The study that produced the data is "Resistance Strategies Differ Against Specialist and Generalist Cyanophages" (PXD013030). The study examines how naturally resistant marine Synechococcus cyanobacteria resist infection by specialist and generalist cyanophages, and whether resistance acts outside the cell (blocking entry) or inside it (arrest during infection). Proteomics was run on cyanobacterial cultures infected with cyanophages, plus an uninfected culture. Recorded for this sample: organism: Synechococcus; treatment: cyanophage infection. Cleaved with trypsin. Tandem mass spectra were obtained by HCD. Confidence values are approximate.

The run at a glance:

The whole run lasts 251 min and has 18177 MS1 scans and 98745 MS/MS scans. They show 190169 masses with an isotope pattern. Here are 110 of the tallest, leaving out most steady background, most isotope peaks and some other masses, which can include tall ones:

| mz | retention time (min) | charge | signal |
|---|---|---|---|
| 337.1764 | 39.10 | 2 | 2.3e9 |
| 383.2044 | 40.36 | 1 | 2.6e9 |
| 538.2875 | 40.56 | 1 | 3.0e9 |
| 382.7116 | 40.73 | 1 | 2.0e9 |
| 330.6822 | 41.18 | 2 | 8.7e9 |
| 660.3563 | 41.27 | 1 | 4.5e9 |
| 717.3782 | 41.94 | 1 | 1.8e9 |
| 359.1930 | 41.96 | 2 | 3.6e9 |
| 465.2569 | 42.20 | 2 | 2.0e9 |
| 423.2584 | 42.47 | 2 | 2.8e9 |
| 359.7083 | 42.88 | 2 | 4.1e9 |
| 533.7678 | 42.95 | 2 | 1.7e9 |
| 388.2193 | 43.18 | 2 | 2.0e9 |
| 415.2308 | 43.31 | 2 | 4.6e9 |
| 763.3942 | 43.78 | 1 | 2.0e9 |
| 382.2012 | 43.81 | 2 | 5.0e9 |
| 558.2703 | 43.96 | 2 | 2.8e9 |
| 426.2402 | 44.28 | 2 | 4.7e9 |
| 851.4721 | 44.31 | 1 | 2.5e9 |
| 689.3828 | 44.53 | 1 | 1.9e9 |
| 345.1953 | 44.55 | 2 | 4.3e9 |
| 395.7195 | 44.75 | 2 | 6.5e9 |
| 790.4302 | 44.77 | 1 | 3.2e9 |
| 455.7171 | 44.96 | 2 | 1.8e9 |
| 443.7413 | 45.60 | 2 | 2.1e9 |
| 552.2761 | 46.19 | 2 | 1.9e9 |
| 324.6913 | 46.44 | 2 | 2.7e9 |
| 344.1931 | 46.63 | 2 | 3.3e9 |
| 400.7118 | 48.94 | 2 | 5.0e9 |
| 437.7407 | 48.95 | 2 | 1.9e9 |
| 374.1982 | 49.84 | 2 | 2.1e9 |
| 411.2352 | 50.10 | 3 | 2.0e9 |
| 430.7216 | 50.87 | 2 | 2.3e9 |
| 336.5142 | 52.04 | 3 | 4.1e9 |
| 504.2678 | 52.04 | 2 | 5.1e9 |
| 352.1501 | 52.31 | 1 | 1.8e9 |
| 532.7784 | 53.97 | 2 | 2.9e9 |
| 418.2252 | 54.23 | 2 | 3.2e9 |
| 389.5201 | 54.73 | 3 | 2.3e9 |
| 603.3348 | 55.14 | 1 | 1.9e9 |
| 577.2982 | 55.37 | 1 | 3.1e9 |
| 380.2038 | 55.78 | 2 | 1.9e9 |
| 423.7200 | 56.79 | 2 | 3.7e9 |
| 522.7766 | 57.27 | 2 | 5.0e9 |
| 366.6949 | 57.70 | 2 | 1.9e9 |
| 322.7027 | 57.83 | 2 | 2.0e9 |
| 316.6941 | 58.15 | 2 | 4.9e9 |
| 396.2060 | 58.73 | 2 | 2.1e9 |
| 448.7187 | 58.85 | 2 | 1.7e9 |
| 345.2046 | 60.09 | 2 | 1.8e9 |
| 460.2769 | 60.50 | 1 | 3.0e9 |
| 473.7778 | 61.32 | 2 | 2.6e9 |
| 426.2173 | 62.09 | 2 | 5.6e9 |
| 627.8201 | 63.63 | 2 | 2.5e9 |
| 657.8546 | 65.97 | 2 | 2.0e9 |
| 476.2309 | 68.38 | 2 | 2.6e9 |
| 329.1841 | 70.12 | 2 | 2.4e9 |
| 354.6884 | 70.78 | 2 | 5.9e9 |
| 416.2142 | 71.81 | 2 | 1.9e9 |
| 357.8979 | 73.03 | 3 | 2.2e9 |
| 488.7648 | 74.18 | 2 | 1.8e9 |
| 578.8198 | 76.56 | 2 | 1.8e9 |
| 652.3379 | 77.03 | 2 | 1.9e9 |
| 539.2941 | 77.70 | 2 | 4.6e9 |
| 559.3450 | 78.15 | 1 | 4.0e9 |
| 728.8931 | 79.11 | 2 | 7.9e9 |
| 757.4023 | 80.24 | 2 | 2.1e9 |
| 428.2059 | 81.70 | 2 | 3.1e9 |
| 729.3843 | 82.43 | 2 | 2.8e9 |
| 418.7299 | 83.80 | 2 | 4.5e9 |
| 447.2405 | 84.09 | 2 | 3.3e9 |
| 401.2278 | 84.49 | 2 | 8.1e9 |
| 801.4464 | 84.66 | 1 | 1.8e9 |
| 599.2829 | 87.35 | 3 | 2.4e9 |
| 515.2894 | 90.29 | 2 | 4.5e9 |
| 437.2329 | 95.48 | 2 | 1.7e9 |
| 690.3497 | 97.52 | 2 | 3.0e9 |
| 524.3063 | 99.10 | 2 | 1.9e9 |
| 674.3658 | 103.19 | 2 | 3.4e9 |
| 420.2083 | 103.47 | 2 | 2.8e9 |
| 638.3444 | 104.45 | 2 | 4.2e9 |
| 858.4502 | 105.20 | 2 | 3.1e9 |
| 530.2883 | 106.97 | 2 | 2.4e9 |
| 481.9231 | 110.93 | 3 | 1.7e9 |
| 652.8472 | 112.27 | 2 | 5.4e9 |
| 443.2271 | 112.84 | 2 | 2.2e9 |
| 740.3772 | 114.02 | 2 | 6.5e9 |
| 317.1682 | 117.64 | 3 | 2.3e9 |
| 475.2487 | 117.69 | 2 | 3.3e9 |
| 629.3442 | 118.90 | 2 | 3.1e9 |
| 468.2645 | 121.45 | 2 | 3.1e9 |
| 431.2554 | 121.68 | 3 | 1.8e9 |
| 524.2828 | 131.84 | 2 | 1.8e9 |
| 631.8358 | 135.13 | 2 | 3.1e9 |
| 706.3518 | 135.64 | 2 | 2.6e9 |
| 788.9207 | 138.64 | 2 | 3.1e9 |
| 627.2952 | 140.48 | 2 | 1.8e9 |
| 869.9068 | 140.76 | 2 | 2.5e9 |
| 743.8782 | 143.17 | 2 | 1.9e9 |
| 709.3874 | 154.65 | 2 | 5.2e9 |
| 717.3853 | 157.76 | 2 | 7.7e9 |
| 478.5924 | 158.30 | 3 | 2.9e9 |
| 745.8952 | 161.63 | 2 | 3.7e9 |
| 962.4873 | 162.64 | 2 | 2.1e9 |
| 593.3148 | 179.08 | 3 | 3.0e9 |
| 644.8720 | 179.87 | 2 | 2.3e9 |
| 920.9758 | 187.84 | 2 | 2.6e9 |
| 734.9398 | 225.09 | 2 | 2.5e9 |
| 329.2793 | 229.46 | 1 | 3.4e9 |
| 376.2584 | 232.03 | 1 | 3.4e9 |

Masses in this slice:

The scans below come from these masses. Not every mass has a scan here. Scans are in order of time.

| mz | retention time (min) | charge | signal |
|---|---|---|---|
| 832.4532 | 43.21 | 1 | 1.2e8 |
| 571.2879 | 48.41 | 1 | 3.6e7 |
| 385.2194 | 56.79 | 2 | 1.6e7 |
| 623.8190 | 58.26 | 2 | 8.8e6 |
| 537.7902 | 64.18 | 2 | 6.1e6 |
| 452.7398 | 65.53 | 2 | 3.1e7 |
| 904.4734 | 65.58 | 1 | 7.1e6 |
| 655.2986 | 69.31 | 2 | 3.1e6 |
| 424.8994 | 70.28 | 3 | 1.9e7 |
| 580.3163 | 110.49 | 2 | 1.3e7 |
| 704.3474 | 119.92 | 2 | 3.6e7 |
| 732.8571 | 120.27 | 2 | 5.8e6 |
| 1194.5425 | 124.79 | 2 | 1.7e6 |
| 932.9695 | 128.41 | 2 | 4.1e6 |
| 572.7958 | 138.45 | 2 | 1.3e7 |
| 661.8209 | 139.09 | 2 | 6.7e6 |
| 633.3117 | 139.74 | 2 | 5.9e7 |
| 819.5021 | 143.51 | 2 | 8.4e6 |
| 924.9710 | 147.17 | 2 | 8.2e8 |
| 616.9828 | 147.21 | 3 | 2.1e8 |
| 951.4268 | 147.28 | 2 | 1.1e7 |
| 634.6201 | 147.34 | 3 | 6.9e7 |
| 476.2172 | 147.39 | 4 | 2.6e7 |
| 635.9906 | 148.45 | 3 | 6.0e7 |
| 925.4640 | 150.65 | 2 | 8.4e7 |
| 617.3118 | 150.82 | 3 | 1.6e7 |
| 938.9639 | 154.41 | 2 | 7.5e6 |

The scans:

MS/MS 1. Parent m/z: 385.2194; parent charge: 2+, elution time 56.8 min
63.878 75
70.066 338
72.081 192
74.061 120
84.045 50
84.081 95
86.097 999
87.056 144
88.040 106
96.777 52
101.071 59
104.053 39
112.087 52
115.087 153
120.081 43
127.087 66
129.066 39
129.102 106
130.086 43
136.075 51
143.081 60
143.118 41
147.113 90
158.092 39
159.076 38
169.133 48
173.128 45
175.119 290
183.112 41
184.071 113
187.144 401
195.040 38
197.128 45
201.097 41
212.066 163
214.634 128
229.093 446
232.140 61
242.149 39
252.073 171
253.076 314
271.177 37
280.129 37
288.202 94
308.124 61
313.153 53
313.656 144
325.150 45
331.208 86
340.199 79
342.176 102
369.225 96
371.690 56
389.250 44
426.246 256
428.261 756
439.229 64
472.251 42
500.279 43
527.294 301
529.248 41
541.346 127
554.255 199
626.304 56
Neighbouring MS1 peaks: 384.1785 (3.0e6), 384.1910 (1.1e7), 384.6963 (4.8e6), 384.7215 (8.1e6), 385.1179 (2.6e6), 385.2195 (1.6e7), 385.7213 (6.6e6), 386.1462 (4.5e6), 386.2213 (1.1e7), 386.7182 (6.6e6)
Candidate: NNLPVGR (confidence 95%)
Assigned peaks:
- 70.07: Imm-P
- 72.08: Imm-V
- 86.10: Imm-L/I
- 87.06: a1
- 112.09: Imm-R-NH3
- 158.09: y1-NH3
- 169.13: internal-PV-CO
- 175.12: y1
- 197.13: internal-PV
- 201.10: a2
- 212.07: b2-NH3
- 214.63: y4++
- 229.09: b2
- 232.14: y2
- 271.18: y5++
- 325.15: b3-NH3
- 331.21: y3
- 342.18: b3
- 428.26: y4
- 439.23: b4
- 541.35: y5

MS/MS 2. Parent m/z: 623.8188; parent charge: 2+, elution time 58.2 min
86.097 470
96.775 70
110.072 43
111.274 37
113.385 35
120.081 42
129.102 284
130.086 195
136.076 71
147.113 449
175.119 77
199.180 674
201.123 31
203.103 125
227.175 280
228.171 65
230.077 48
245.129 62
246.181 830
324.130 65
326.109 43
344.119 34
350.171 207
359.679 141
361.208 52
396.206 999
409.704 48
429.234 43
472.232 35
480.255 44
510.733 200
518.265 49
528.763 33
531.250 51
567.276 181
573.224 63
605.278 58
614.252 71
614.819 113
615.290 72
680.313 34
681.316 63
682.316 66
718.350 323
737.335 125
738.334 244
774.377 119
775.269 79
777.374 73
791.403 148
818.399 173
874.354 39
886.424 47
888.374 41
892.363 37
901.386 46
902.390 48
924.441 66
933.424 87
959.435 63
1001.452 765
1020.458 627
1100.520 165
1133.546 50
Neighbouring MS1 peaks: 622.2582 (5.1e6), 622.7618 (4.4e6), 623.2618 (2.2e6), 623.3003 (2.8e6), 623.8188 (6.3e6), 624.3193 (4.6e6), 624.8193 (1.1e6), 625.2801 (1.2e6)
Candidate: LLSDGERDDVK (confidence 99%)
Assigned peaks:
- 86.10: Imm-L/I
- 129.10: y1-H2O
- 130.09: y1-NH3
- 147.11: y1
- 199.18: a2
- 201.12: internal-LS
- 227.18: b2
- 228.17: y2-H2O
- 246.18: y2
- 361.21: y3
- 409.70: y7++
- 429.23: b4
- 510.73: y9++
- 567.28: y10++
- 818.40: y7
- 886.42: b8
- 933.42: y8
- 1001.45: b9
- 1020.46: y9
- 1100.52: b10
- 1133.55: y10

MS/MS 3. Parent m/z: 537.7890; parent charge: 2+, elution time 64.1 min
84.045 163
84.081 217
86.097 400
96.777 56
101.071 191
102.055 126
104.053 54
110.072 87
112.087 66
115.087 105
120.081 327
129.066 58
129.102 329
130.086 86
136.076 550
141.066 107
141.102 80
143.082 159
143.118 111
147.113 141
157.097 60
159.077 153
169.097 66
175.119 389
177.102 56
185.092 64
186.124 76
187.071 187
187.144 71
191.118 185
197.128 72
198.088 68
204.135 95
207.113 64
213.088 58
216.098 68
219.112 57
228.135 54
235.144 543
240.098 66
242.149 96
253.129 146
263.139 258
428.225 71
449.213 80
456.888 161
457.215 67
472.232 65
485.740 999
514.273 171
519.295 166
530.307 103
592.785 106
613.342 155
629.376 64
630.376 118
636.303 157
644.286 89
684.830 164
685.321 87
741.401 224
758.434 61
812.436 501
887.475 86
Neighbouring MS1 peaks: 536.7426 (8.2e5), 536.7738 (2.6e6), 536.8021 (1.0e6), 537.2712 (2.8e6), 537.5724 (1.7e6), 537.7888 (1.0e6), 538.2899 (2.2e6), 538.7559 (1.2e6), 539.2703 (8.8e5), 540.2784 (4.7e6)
Candidate: VYAGAVGQGPR (confidence 99%)
Assigned peaks:
- 84.05: Imm-Q-NH3
- 101.07: Imm-Q
- 112.09: Imm-R-NH3
- 136.08: Imm-Y
- 175.12: y1
- 228.14: internal-GAV
- 235.14: a2
- 263.14: b2
- 514.27: y5
- 613.34: y6
- 741.40: y8
- 812.44: y9

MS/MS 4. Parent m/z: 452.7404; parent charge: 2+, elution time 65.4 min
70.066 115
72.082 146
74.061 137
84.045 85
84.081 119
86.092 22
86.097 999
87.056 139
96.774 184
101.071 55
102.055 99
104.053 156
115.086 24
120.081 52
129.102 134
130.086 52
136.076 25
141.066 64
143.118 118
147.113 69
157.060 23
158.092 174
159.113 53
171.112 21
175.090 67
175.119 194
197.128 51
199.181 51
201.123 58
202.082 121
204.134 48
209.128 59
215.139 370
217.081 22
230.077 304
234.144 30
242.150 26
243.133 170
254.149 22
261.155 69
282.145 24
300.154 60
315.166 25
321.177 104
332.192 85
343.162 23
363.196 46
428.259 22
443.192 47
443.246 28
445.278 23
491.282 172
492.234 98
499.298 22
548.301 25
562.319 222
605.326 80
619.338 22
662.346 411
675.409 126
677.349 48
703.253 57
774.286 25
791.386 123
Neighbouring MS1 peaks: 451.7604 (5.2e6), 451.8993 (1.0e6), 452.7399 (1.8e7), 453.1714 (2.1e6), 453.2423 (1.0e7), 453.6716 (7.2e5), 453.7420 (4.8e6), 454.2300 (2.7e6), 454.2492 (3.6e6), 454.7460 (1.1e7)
Candidate: LEGIESTR (confidence 99%)
Assigned peaks:
- 74.06: Imm-T
- 84.05: Imm-E-H2O
- 86.10: Imm-L/I
- 102.06: Imm-E
- 143.12: internal-GI-CO
- 158.09: y1-NH3
- 171.11: internal-GI
- 175.12: y1
- 215.14: a2
- 217.08: internal-ES
- 243.13: b2
- 282.15: b3-H2O
- 300.15: b3
- 363.20: y3
- 492.23: y4
- 605.33: y5
- 662.35: y6
- 791.39: y7

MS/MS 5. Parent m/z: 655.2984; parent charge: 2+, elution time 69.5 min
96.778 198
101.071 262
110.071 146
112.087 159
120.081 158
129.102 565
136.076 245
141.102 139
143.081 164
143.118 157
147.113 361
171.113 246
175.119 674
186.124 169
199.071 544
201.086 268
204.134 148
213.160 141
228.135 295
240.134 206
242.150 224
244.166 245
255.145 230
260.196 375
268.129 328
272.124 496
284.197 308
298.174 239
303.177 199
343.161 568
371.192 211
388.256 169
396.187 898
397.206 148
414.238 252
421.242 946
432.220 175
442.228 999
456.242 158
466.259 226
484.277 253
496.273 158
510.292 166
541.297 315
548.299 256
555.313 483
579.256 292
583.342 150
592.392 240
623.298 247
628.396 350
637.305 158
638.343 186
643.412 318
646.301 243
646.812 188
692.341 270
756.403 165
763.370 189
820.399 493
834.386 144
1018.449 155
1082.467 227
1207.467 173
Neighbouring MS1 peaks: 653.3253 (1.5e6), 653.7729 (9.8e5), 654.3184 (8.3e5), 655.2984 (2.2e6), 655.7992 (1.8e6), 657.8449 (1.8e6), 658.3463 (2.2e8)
Candidate: LNDM[Oxidation]GALM[Oxidation]EQR (confidence 99%)
Assigned peaks:
- 101.07: Imm-Q
- 112.09: Imm-R-NH3
- 175.12: y1
- 228.14: b2
- 303.18: y2
- 343.16: b3
- 432.22: y3
- 579.26: y4
- 623.30: precursor-CH4SO++
- 692.34: y5
- 756.40: y7-CH4SO
- 763.37: y6
- 820.40: y7
- 1082.47: y9

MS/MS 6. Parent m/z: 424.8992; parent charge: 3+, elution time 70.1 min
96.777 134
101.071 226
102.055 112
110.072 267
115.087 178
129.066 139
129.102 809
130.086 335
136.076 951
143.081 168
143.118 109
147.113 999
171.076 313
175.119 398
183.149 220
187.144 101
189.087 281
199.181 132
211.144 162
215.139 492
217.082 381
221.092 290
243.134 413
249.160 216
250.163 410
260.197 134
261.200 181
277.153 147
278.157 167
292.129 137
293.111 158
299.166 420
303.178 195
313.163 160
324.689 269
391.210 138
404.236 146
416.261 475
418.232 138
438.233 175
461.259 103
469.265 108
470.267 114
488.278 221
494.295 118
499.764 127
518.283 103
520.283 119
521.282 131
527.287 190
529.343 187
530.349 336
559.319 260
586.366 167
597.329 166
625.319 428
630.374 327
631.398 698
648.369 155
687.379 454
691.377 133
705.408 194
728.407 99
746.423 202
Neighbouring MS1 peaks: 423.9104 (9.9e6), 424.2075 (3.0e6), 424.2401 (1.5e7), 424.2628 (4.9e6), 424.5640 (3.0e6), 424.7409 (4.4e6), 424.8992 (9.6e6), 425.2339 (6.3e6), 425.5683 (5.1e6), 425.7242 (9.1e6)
Candidate: SRFPHPIYQK (confidence 95%)
Assigned peaks:
- 101.07: Imm-Q
- 110.07: Imm-H
- 129.10: y1-H2O
- 130.09: y1-NH3
- 136.08: Imm-Y
- 147.11: y1
- 313.16: b5++
- 324.69: y5++
- 391.21: b3
- 418.23: b7++
- 438.23: y3
- 499.76: b8++
- 597.33: a5
- 625.32: b5
- 648.37: y5

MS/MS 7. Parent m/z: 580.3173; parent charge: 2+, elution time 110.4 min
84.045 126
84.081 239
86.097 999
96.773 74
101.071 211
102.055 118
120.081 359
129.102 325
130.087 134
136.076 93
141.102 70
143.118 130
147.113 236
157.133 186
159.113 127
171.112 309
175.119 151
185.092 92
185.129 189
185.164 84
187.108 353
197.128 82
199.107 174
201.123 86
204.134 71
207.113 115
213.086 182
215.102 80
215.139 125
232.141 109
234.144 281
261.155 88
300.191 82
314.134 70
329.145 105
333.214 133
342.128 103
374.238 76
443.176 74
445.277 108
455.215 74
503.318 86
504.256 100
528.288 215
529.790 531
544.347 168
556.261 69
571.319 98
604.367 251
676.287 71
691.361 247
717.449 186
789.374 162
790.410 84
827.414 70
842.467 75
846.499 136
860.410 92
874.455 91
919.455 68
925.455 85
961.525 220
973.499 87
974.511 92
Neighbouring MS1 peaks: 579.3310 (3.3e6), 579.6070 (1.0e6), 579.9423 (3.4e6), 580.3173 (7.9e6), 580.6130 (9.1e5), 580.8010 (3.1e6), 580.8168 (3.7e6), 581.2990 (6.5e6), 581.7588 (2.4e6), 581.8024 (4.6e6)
Candidate: TPDELTAVVSK (confidence 90%)
Assigned peaks:
- 84.05: Imm-E-H2O
- 84.08: Imm-K-NH3
- 86.10: Imm-L/I
- 102.06: Imm-E
- 129.10: y1-H2O
- 130.09: y1-NH3
- 147.11: y1
- 159.11: internal-VS-CO
- 171.11: a2
- 185.09: internal-PD-CO
- 187.11: internal-VS
- 197.13: internal-LT-H2O
- 199.11: b2
- 213.09: internal-PD
- 215.14: internal-LT
- 234.14: y2
- 314.13: b3
- 333.21: y3
- 342.13: internal-PDE
- 443.18: b4
- 455.22: internal-PDEL
- 503.32: y5
- 529.79: y10++
- 556.26: b5
- 604.37: y6
- 717.45: y7
- 827.41: b8
- 846.50: y8
- 961.53: y9

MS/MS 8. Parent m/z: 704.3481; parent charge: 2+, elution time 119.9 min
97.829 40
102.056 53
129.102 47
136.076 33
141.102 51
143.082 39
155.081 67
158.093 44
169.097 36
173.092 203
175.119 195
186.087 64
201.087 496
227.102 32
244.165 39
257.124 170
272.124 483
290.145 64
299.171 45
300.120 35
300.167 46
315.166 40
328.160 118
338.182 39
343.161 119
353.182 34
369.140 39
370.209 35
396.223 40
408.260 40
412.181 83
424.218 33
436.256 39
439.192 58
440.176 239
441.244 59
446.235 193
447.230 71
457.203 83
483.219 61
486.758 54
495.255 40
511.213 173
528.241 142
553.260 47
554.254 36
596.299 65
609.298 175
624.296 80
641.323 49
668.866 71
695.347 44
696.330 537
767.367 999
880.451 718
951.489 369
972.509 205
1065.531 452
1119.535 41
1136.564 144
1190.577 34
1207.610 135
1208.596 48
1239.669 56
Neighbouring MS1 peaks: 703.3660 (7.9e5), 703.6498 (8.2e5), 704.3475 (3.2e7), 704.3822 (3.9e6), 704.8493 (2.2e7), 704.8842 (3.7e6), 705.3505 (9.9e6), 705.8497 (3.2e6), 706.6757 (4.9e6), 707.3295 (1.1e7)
Candidate: AEAANALASYGVDR (confidence 99%)
Assigned peaks:
- 102.06: Imm-E
- 136.08: Imm-Y
- 143.08: internal-AA
- 158.09: y1-NH3
- 173.09: a2
- 175.12: y1
- 186.09: internal-AN
- 201.09: b2
- 257.12: internal-AAN
- 272.12: b3
- 290.15: y2
- 299.17: internal-NAL
- 315.17: a4
- 328.16: internal-AANA
- 343.16: b4
- 370.21: internal-ANAL
- 439.19: b5-H2O
- 440.18: b5-NH3
- 446.24: y4
- 457.20: b5
- 511.21: b6-NH3
- 528.24: b6
- 609.30: y5
- 624.30: b7-NH3
- 641.32: b7
- 695.35: precursor-H2O++
- 696.33: y6
- 767.37: y7
- 880.45: y8
- 951.49: y9
- 1065.53: y10
- 1119.54: y11-NH3
- 1136.56: y11
- 1190.58: y12-NH3
- 1207.61: y12

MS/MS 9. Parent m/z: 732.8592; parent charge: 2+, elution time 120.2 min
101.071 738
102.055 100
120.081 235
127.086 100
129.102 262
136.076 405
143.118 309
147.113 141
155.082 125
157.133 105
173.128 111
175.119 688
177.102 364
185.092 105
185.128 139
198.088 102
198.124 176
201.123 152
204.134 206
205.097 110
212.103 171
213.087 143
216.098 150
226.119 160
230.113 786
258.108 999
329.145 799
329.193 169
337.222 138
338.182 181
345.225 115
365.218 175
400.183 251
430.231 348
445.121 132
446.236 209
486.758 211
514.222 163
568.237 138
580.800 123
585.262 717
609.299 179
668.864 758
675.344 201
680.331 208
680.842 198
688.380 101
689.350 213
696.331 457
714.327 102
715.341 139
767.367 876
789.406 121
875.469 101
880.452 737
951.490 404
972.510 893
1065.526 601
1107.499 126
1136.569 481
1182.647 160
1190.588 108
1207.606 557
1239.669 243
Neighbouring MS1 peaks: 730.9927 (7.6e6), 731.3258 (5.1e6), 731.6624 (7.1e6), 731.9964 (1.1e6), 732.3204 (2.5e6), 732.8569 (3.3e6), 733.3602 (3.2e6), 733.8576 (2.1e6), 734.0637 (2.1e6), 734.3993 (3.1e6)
Relative to scan 8, the neutral mass is about 57.02 Da heavier. Recurring here: that scan's y5, y6, y7, y8, y9, y10, y11 and y12. Shifted by that mass: scan 8's b2 to 258.11, b3 to 329.15, b4 to 400.18, b5 to 514.22, b6 to 585.26.
Candidate: [Carbamidomethyl]-AEAANALASYGVDR (confidence 60%); AE[Carbamidomethyl]AANALASYGVDR (confidence 15%)
Assigned peaks, assuming the first:
- 101.07: a1
- 102.06: Imm-E
- 136.08: Imm-Y
- 157.13: internal-AL-CO
- 175.12: y1
- 185.13: internal-AL
- 230.11: a2
- 258.11: b2
- 329.15: b3
- 400.18: b4
- 446.24: y4
- 514.22: b5
- 568.24: b6-NH3
- 585.26: b6
- 609.30: y5
- 680.33: b7-H2O
- 696.33: y6
- 767.37: y7
- 880.45: y8
- 951.49: y9
- 1065.53: y10
- 1136.57: y11
- 1190.59: y12-NH3
- 1207.61: y12

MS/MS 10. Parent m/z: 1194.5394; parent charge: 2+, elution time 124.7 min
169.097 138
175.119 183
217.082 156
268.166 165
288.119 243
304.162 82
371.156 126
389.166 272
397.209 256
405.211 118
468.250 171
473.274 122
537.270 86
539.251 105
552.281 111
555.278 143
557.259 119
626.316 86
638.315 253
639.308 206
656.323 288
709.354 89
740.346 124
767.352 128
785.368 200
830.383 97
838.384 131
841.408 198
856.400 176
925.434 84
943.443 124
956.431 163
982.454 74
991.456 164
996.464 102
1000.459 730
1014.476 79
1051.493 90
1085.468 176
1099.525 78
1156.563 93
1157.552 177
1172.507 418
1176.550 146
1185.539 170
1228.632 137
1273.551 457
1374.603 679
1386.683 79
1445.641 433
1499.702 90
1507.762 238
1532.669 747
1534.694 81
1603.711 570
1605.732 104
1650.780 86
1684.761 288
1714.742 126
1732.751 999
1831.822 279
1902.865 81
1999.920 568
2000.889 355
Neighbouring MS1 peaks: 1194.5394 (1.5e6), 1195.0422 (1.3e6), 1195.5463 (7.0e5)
Candidate: TDATPAVEASATTSEDTTSFTER (confidence 99%)
Assigned peaks:
- 169.10: internal-PA
- 175.12: y1
- 217.08: b2
- 268.17: internal-PAV
- 288.12: b3
- 304.16: y2
- 371.16: b4-H2O
- 389.17: b4
- 397.21: internal-PAVE
- 405.21: y3
- 539.25: b6-H2O
- 552.28: y4
- 555.28: internal-PAVEAS
- 557.26: b6
- 638.32: b7-H2O
- 639.31: y5
- 656.32: b7
- 767.35: b8-H2O
- 785.37: b8
- 838.38: b9-H2O
- 841.41: y7
- 856.40: b9
- 925.43: b10-H2O
- 943.44: b10
- 956.43: y8
- 991.46: y19-H2O++
- 996.46: b11-H2O
- 1000.46: y19++
- 1014.48: b11
- 1085.47: y9
- 1172.51: y10
- 1185.54: precursor-H2O++
- 1273.55: y11
- 1374.60: y12
- 1445.64: y13
- 1532.67: y14
- 1603.71: y15
- 1714.74: y16-H2O
- 1732.75: y16
- 1831.82: y17
- 1902.87: y18
- 1999.92: y19

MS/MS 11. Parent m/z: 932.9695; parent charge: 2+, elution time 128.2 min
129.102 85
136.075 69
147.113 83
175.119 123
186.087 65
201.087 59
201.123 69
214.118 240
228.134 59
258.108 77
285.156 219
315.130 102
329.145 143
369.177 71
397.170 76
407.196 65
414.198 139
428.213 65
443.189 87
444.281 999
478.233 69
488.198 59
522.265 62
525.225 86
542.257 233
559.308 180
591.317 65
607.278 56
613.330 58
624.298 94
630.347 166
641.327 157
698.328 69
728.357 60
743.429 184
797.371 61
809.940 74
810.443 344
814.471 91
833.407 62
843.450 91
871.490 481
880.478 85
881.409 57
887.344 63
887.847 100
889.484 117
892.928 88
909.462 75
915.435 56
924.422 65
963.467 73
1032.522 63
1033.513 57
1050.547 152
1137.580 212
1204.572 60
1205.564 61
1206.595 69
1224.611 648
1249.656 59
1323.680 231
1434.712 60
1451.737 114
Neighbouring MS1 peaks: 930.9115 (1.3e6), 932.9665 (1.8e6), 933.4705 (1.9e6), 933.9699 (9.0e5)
Candidate: no peptide assigned

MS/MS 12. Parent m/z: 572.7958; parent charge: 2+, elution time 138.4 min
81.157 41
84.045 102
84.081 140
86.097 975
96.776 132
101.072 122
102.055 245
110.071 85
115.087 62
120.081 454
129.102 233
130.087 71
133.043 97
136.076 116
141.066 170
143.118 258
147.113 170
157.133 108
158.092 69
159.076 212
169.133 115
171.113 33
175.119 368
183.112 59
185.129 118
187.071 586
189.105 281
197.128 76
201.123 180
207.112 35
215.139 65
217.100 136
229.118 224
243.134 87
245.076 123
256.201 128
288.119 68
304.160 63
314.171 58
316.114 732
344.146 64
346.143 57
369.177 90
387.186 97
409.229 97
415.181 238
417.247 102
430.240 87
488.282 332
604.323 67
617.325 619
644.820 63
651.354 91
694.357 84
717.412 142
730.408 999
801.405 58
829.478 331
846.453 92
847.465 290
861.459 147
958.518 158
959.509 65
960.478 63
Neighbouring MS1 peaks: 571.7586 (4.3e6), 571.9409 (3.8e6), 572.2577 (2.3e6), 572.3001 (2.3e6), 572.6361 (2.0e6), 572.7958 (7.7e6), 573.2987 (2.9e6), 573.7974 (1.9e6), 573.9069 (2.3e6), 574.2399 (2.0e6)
Candidate: ADEVIEALER (confidence 99%)
Assigned peaks:
- 84.05: Imm-E-H2O
- 86.10: Imm-L/I
- 102.06: Imm-E
- 157.13: internal-AL-CO
- 158.09: y1-NH3
- 159.08: a2
- 175.12: y1
- 185.13: internal-AL
- 187.07: b2
- 201.12: internal-EV-CO
- 215.14: internal-IE-CO
- 229.12: internal-EV
- 243.13: internal-IE
- 245.08: internal-DE
- 288.12: a3
- 304.16: y2
- 314.17: internal-IEA
- 316.11: b3
- 344.15: internal-DEV
- 387.19: a4
- 415.18: b4
- 417.25: y3
- 488.28: y4
- 617.33: y5
- 730.41: y6
- 829.48: y7
- 958.52: y8

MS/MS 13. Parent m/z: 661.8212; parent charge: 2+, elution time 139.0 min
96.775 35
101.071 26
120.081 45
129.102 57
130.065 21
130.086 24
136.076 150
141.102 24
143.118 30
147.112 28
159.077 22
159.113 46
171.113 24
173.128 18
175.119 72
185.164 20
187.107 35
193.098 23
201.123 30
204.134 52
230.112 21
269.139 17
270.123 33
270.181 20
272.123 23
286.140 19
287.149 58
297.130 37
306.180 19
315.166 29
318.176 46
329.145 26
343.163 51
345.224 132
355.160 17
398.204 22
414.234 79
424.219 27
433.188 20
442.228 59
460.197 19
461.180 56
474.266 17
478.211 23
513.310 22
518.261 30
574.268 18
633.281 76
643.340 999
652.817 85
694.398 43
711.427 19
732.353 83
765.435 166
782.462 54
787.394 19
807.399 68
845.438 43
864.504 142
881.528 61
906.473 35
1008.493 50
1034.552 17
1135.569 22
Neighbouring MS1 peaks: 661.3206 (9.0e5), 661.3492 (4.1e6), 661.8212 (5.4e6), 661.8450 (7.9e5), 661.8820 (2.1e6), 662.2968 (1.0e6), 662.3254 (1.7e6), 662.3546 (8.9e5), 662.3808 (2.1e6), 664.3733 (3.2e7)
Candidate: QWYLVDAENK[Carbamidomethyl] (confidence 30%); QWYLVDAE[Carbamidomethyl]NK (confidence 25%)
Assigned peaks, assuming the first:
- 101.07: a1
- 136.08: Imm-Y
- 187.11: y1-NH3
- 204.13: y1
- 286.14: internal-VDA
- 287.15: a2
- 297.13: b2-H2O
- 318.18: y2
- 460.20: b3-H2O
- 461.18: b3-NH3
- 478.21: b3
- 518.26: y4
- 574.27: b4-NH3
- 633.28: y5
- 652.82: precursor-H2O++
- 732.35: y6
- 845.44: y7
- 1008.49: y8

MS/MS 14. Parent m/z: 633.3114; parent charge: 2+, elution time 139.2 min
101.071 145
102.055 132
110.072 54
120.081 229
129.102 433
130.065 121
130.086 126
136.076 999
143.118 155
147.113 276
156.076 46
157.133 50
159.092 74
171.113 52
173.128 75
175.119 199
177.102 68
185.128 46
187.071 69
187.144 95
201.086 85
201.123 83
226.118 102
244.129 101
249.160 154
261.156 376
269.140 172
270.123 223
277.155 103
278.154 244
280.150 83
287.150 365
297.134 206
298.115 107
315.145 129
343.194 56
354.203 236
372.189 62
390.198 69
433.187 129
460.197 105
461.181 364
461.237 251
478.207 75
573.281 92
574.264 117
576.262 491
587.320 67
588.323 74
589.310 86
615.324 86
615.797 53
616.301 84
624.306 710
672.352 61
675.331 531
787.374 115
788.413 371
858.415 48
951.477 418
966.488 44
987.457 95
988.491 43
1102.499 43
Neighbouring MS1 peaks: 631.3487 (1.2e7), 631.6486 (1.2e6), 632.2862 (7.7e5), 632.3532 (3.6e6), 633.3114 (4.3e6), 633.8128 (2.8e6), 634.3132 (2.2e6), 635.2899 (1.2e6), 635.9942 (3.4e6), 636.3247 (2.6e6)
Candidate: QWYLVDAENK (confidence 99%)
Assigned peaks:
- 101.07: a1
- 102.06: Imm-E
- 129.10: y1-H2O
- 130.09: y1-NH3
- 136.08: Imm-Y
- 147.11: y1
- 159.09: Imm-W
- 187.07: internal-DA
- 201.09: internal-AE
- 244.13: y2-NH3
- 249.16: internal-YL-CO
- 261.16: y2
- 277.16: internal-YL
- 287.15: a2
- 297.13: b2-H2O
- 298.12: b2-NH3
- 315.15: b2
- 372.19: y3-H2O
- 390.20: y3
- 460.20: b3-H2O
- 461.18: b3-NH3
- 461.24: y4
- 478.21: b3
- 573.28: b4-H2O
- 574.26: b4-NH3
- 576.26: y5
- 624.31: precursor-H2O++
- 672.35: b5-H2O
- 675.33: y6
- 787.37: b6-H2O
- 788.41: y7
- 858.42: b7-H2O
- 951.48: y8
- 987.46: b8-H2O

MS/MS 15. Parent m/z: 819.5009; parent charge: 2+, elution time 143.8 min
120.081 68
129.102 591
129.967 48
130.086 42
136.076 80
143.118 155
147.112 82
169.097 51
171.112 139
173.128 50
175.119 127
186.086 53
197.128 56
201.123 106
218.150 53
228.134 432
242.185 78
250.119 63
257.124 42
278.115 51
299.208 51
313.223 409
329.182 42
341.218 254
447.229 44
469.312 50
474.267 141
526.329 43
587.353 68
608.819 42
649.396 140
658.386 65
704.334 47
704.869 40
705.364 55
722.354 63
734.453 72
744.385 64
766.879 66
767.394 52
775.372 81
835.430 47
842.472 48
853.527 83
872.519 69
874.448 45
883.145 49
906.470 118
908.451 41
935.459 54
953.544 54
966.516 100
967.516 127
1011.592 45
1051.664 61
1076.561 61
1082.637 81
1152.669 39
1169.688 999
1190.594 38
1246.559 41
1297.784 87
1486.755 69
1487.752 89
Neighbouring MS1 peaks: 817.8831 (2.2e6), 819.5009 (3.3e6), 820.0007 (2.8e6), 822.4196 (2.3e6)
Candidate: AVGLKPSLTLAIGAQAK (confidence 99%)
Assigned peaks:
- 129.10: y1-H2O
- 130.09: y1-NH3
- 143.12: a2
- 147.11: y1
- 171.11: b2
- 201.12: y2-NH3
- 218.15: y2
- 228.13: b3
- 242.19: internal-LK
- 257.12: internal-GAQ
- 299.21: internal-GLK
- 313.22: a4
- 329.18: y3-NH3
- 341.22: b4
- 469.31: b5
- 474.27: y5
- 526.33: b11++
- 587.35: y6
- 649.40: y13++
- 658.39: y7
- 734.45: y15++
- 872.52: y9
- 1152.67: y12-NH3
- 1169.69: y12
- 1297.78: y13

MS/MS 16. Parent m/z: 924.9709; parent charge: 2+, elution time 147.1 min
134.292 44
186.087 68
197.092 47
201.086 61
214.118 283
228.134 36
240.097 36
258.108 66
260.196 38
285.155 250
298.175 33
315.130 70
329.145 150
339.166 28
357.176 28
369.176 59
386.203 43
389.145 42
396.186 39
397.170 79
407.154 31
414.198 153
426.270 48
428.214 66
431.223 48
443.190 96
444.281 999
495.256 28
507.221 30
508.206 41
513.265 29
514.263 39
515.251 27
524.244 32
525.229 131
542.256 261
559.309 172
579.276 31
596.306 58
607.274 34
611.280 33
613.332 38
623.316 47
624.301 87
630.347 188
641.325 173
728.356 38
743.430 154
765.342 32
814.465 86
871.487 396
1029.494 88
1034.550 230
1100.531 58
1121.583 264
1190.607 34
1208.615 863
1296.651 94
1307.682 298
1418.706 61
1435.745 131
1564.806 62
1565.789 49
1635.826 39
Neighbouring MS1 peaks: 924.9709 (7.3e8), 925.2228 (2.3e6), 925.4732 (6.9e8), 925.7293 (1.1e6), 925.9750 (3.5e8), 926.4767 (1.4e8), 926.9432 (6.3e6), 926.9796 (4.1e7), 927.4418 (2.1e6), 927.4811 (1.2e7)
Candidate: VNAEQVSSYGALADPSLK (confidence 99%)
Assigned peaks:
- 186.09: internal-NA
- 197.09: b2-NH3
- 201.09: internal-AE
- 214.12: b2
- 228.13: internal-QV
- 240.10: internal-EQ-H2O
- 258.11: internal-EQ
- 260.20: y2
- 285.16: b3
- 298.18: internal-PSL
- 315.13: internal-NAE
- 329.15: internal-AEQ
- 339.17: internal-EQV-H2O
- 357.18: internal-EQV
- 386.20: a4
- 396.19: b4-H2O
- 397.17: b4-NH3
- 414.20: b4
- 426.27: y4-H2O
- 428.21: internal-AEQV
- 443.19: internal-NAEQ
- 444.28: y4
- 514.26: a5
- 524.24: b5-H2O
- 525.23: b5-NH3
- 542.26: b5
- 559.31: y5
- 613.33: a6
- 623.32: b6-H2O
- 624.30: b6-NH3
- 630.35: y6
- 641.33: b6
- 728.36: b7
- 743.43: y7
- 814.47: y8
- 871.49: y9
- 1034.55: y10
- 1121.58: y11
- 1190.61: y12-H2O
- 1208.62: y12
- 1307.68: y13
- 1418.71: y14-NH3
- 1435.75: y14
- 1635.83: y16

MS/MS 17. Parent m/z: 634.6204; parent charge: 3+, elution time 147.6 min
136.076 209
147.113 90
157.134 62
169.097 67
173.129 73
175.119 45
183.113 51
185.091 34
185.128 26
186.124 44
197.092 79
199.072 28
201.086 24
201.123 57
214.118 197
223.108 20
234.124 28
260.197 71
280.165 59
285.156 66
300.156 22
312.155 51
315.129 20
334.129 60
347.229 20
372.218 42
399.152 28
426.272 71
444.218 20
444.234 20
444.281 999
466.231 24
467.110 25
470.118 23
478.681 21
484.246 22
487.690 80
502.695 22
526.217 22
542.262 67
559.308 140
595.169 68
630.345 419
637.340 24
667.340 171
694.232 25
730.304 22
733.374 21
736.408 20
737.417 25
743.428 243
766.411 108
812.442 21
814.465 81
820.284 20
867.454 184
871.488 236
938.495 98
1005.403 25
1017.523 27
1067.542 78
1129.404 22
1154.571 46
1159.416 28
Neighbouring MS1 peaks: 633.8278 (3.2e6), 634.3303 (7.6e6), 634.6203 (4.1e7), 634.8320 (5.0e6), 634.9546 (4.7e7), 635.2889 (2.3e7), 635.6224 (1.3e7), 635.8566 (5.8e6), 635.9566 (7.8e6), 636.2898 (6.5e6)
Compared with scan 16, this peptide measures about 52.91 Da heavier. Shared peaks include that scan's b3, y2, y4, y5, y6, y7, y8 and y9. Shifted by that mass: that scan's b4 to 467.11, b5 to 595.17, b6 to 694.23.
Candidate: VNAEQVSSYGALADPSLK and an iron(III) ion in place of three protons (+52.911 Da), position not fixed by the fragments (confidence 90%)
Assigned peaks:
- 136.08: Imm-Y
- 147.11: y1
- 157.13: internal-AL-CO
- 173.13: internal-SL-CO
- 183.11: internal-SL-H2O
- 185.09: internal-PS
- 185.13: internal-AL
- 186.12: a2
- 197.09: b2-NH3
- 201.12: internal-SL
- 214.12: b2
- 260.20: y2
- 285.16: b3
- 300.16: internal-LAD
- 347.23: y3
- 372.22: y7++
- 426.27: y4-H2O
- 444.28: y4
- 467.11: b4
- 559.31: y5
- 595.17: b5
- 630.35: y6
- 694.23: b6
- 743.43: y7
- 814.47: y8
- 871.49: y9
- 1017.52: y10-NH3
- 1159.42: b11

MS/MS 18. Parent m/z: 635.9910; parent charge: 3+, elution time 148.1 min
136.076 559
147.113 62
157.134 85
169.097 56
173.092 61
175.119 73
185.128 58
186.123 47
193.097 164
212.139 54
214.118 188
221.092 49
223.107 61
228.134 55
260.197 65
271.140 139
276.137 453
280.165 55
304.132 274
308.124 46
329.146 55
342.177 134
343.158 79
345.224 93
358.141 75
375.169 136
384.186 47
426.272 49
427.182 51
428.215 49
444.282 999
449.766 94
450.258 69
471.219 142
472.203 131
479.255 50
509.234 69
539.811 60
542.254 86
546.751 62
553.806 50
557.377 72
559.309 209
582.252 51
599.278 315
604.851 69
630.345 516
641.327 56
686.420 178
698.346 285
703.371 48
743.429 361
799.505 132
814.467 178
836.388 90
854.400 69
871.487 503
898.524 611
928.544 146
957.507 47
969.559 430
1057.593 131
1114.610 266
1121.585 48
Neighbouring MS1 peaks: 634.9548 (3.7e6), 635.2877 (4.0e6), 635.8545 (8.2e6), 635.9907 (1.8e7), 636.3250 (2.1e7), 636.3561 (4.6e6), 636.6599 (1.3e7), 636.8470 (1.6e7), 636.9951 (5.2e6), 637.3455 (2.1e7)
Relative to scan 16, the neutral mass is about 57.02 Da heavier. The peaks in common include scan 16's y2, y4, y5, y6, y7, y8, y9 and y11. Shifted by that mass: scan 16's b2 to 271.14, b3 to 342.18, b4 to 471.22, b5 to 599.28, b6 to 698.35.
Candidate: [Carbamidomethyl]-VNAEQVSSYGALADPSLK (confidence 70%)
Assigned peaks:
- 136.08: Imm-Y
- 147.11: y1
- 157.13: internal-AL-CO
- 185.13: internal-AL
- 193.10: internal-YG-CO
- 221.09: internal-YG
- 228.13: internal-QV
- 260.20: y2
- 271.14: b2
- 308.12: internal-SYG
- 329.15: internal-AEQ
- 342.18: b3
- 426.27: y4-H2O
- 428.22: internal-AEQV
- 444.28: y4
- 471.22: b4
- 559.31: y5
- 582.25: b5-NH3
- 599.28: b5
- 630.35: y6
- 698.35: b6
- 743.43: y7
- 814.47: y8
- 854.40: b8-H2O
- 871.49: y9
- 1121.59: y11

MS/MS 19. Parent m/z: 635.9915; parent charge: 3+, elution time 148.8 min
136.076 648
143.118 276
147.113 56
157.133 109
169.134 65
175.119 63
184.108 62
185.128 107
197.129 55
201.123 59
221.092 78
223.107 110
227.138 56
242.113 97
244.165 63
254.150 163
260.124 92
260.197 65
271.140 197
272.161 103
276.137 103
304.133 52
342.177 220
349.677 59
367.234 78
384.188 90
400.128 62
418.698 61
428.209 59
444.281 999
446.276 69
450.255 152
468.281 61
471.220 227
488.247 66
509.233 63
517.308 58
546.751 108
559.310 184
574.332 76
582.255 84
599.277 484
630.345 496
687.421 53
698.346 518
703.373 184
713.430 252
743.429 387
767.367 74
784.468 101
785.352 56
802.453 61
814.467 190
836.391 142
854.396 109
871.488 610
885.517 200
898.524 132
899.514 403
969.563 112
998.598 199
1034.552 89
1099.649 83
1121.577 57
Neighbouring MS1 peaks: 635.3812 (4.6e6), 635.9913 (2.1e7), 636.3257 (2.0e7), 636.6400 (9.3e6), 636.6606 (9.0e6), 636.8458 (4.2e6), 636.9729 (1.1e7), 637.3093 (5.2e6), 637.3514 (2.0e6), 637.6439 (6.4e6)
Relative to scan 16, the neutral mass is about 57.03 Da heavier. Recurring here: scan 16's y4, y5, y6, y7, y8, y9, y10 and y11. Moved by the same mass: scan 16's b2 to 271.14, b3 to 342.18, b4 to 471.22, b5 to 599.28, b6 to 698.35.
Candidate: [Carbamidomethyl]-VNAEQVSSYGALADPSLK (confidence 75%)
Assigned peaks:
- 136.08: Imm-Y
- 147.11: y1
- 157.13: internal-AL-CO
- 185.13: internal-AL
- 201.12: internal-SL
- 221.09: internal-YG
- 260.20: y2
- 271.14: b2
- 342.18: b3
- 444.28: y4
- 471.22: b4
- 559.31: y5
- 582.26: b5-NH3
- 599.28: b5
- 630.35: y6
- 698.35: b6
- 743.43: y7
- 767.37: b7-H2O
- 814.47: y8
- 854.40: b8-H2O
- 871.49: y9
- 1034.55: y10
- 1121.58: y11

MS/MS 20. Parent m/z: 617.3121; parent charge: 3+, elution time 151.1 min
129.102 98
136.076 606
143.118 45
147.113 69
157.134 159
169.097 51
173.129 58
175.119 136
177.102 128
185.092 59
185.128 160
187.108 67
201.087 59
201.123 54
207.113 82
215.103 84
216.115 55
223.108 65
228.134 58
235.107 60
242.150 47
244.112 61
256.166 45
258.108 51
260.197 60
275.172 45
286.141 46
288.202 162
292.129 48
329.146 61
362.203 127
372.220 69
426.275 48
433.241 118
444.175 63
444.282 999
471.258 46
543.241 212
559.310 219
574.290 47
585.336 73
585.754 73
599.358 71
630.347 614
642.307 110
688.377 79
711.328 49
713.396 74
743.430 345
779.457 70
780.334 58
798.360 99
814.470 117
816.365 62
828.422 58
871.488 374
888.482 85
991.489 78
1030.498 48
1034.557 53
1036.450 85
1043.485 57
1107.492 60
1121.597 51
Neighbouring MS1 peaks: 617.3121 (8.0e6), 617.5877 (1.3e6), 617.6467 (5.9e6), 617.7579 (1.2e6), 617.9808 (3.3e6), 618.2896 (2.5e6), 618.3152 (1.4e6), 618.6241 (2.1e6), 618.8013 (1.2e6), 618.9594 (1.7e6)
Compared with scan 16, the neutral mass is about 0.99 Da heavier. The peaks in common include scan 16's y4, y5, y6, y7, y8, y9, y10 and y11. Shifted by that mass: that scan's b2 to 215.10, b3 to 286.14, b5 to 543.24, b6 to 642.31.
Candidate: VN[Deamidated]AEQVSSYGALADPSLK (confidence 98%)
Assigned peaks:
- 129.10: y1-H2O
- 136.08: Imm-Y
- 147.11: y1
- 157.13: internal-AL-CO
- 173.13: internal-SL-CO
- 185.09: internal-PS
- 185.13: internal-AL
- 187.11: a2
- 201.09: internal-AE
- 201.12: internal-SL
- 215.10: b2
- 228.13: internal-QV
- 242.15: internal-GAL
- 256.17: internal-ALA
- 258.11: internal-EQ
- 260.20: y2
- 286.14: b3
- 292.13: internal-YGA
- 329.15: internal-AEQ
- 372.22: y7++
- 426.28: y4-H2O
- 444.18: internal-N[Deamidated]AEQ
- 444.28: y4
- 543.24: b5
- 559.31: y5
- 630.35: y6
- 642.31: b6
- 711.33: b7-H2O
- 743.43: y7
- 798.36: b8-H2O
- 814.47: y8
- 816.37: b8
- 871.49: y9
- 1034.56: y10
- 1036.45: b10
- 1107.49: b11
- 1121.60: y11

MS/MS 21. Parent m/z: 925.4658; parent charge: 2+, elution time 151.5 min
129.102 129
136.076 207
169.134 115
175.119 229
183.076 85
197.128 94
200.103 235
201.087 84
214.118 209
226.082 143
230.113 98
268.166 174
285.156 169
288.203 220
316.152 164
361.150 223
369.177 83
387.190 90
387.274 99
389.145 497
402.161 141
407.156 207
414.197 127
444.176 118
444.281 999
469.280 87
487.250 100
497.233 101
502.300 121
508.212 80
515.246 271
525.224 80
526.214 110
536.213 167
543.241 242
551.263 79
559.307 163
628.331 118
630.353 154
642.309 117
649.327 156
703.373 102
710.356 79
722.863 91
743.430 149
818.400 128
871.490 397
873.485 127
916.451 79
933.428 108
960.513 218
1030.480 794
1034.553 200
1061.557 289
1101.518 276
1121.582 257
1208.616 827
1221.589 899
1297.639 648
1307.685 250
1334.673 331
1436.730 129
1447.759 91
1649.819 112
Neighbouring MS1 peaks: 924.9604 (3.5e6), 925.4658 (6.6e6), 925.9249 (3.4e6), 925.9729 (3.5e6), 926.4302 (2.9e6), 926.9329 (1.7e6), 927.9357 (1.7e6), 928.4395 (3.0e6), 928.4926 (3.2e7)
Same neutral mass as scan 20, in a different charge state and at about the same time. A modification may sit on another residue here, which would move the fragments between the two sites. The peaks in common include that scan's b5, b6, y4, y5, y7, y9, y10 and y11.
Candidate: VNAEQ[Deamidated]VSSYGALADPSLK (confidence 99%)
Assigned peaks:
- 129.10: y1-H2O
- 136.08: Imm-Y
- 214.12: b2
- 285.16: b3
- 316.15: internal-Q[Deamidated]VS
- 414.20: b4
- 444.18: internal-NAEQ[Deamidated]
- 444.28: y4
- 515.25: a5
- 526.21: b5-NH3
- 543.24: b5
- 559.31: y5
- 642.31: b6
- 710.36: y14-NH3++
- 743.43: y7
- 871.49: y9
- 916.45: precursor-H2O++
- 1034.55: y10
- 1121.58: y11
- 1208.62: y12
- 1307.69: y13
- 1436.73: y14

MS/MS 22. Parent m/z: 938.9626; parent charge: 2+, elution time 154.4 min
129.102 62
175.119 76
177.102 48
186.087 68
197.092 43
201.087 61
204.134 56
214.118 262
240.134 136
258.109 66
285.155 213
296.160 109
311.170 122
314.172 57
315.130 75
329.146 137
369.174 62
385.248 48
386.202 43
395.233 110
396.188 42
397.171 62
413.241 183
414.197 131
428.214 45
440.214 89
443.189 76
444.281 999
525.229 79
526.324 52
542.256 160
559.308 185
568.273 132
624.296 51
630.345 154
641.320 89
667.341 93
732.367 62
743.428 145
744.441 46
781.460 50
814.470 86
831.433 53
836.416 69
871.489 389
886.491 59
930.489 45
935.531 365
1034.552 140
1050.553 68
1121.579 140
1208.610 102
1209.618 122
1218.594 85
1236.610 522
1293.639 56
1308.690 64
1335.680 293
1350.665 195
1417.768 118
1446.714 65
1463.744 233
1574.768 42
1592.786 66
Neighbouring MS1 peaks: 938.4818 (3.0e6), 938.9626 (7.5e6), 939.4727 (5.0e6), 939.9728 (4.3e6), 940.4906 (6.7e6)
Against scan 16, this peptide measures about 27.98 Da heavier. Recurring here: that scan's y4, y5, y6, y7, y8, y9, y10 and y11. Moved by the same mass: that scan's y12 to 1236.61, y13 to 1335.68, y14 to 1463.74.
Candidate: VNAEQVS[Formyl]SYGALADPSLK (confidence 90%)
Assigned peaks:
- 129.10: y1-H2O
- 186.09: internal-NA
- 197.09: b2-NH3
- 201.09: internal-AE
- 214.12: b2
- 258.11: internal-EQ
- 285.16: b3
- 315.13: internal-NAE
- 329.15: internal-AEQ
- 386.20: a4
- 396.19: b4-H2O
- 397.17: b4-NH3
- 414.20: b4
- 428.21: internal-AEQV
- 443.19: internal-NAEQ
- 444.28: y4
- 525.23: b5-NH3
- 542.26: b5
- 559.31: y5
- 624.30: b6-NH3
- 630.35: y6
- 641.32: b6
- 732.37: y14++
- 743.43: y7
- 814.47: y8
- 871.49: y9
- 1034.55: y10
- 1121.58: y11
- 1218.59: y12-H2O
- 1236.61: y12
- 1335.68: y13
- 1446.71: y14-NH3
- 1463.74: y14
- 1574.77: y15-H2O
- 1592.79: y15

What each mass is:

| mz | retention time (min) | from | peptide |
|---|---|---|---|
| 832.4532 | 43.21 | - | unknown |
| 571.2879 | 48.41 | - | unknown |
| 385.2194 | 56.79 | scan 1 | NNLPVGR |
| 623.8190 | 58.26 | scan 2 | LLSDGERDDVK |
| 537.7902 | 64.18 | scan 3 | VYAGAVGQGPR |
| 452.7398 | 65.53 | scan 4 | LEGIESTR |
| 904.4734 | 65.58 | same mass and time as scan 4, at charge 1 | LEGIESTR |
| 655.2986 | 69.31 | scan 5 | LNDM[Oxidation]GALM[Oxidation]EQR |
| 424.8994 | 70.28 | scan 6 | SRFPHPIYQK |
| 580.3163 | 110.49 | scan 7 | TPDELTAVVSK |
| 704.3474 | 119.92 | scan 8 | AEAANALASYGVDR |
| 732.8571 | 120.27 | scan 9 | [Carbamidomethyl]-AEAANALASYGVDR (uncertain) |
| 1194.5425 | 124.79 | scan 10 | TDATPAVEASATTSEDTTSFTER |
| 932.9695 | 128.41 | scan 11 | unknown |
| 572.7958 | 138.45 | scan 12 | ADEVIEALER |
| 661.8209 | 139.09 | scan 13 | QWYLVDAENK[Carbamidomethyl] (only a guess) |
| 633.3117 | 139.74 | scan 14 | QWYLVDAENK |
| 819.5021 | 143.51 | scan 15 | AVGLKPSLTLAIGAQAK |
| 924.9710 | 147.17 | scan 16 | VNAEQVSSYGALADPSLK |
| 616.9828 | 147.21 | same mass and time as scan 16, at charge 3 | VNAEQVSSYGALADPSLK |
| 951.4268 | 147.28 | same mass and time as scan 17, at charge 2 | VNAEQVSSYGALADPSLK plus an iron(III) ion in place of three protons (+52.911 Da), site not determined |
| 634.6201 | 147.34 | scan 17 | VNAEQVSSYGALADPSLK with an iron(III) ion in place of three protons (+52.911 Da) (unlocalised) |
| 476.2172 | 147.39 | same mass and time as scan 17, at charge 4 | VNAEQVSSYGALADPSLK and an iron(III) ion in place of three protons (+52.911 Da), position not fixed by the fragments |
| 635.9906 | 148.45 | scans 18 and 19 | [Carbamidomethyl]-VNAEQVSSYGALADPSLK (uncertain) |
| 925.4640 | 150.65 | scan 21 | VNAEQ[Deamidated]VSSYGALADPSLK |
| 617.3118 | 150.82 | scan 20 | VN[Deamidated]AEQVSSYGALADPSLK |
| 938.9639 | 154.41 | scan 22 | VNAEQVS[Formyl]SYGALADPSLK |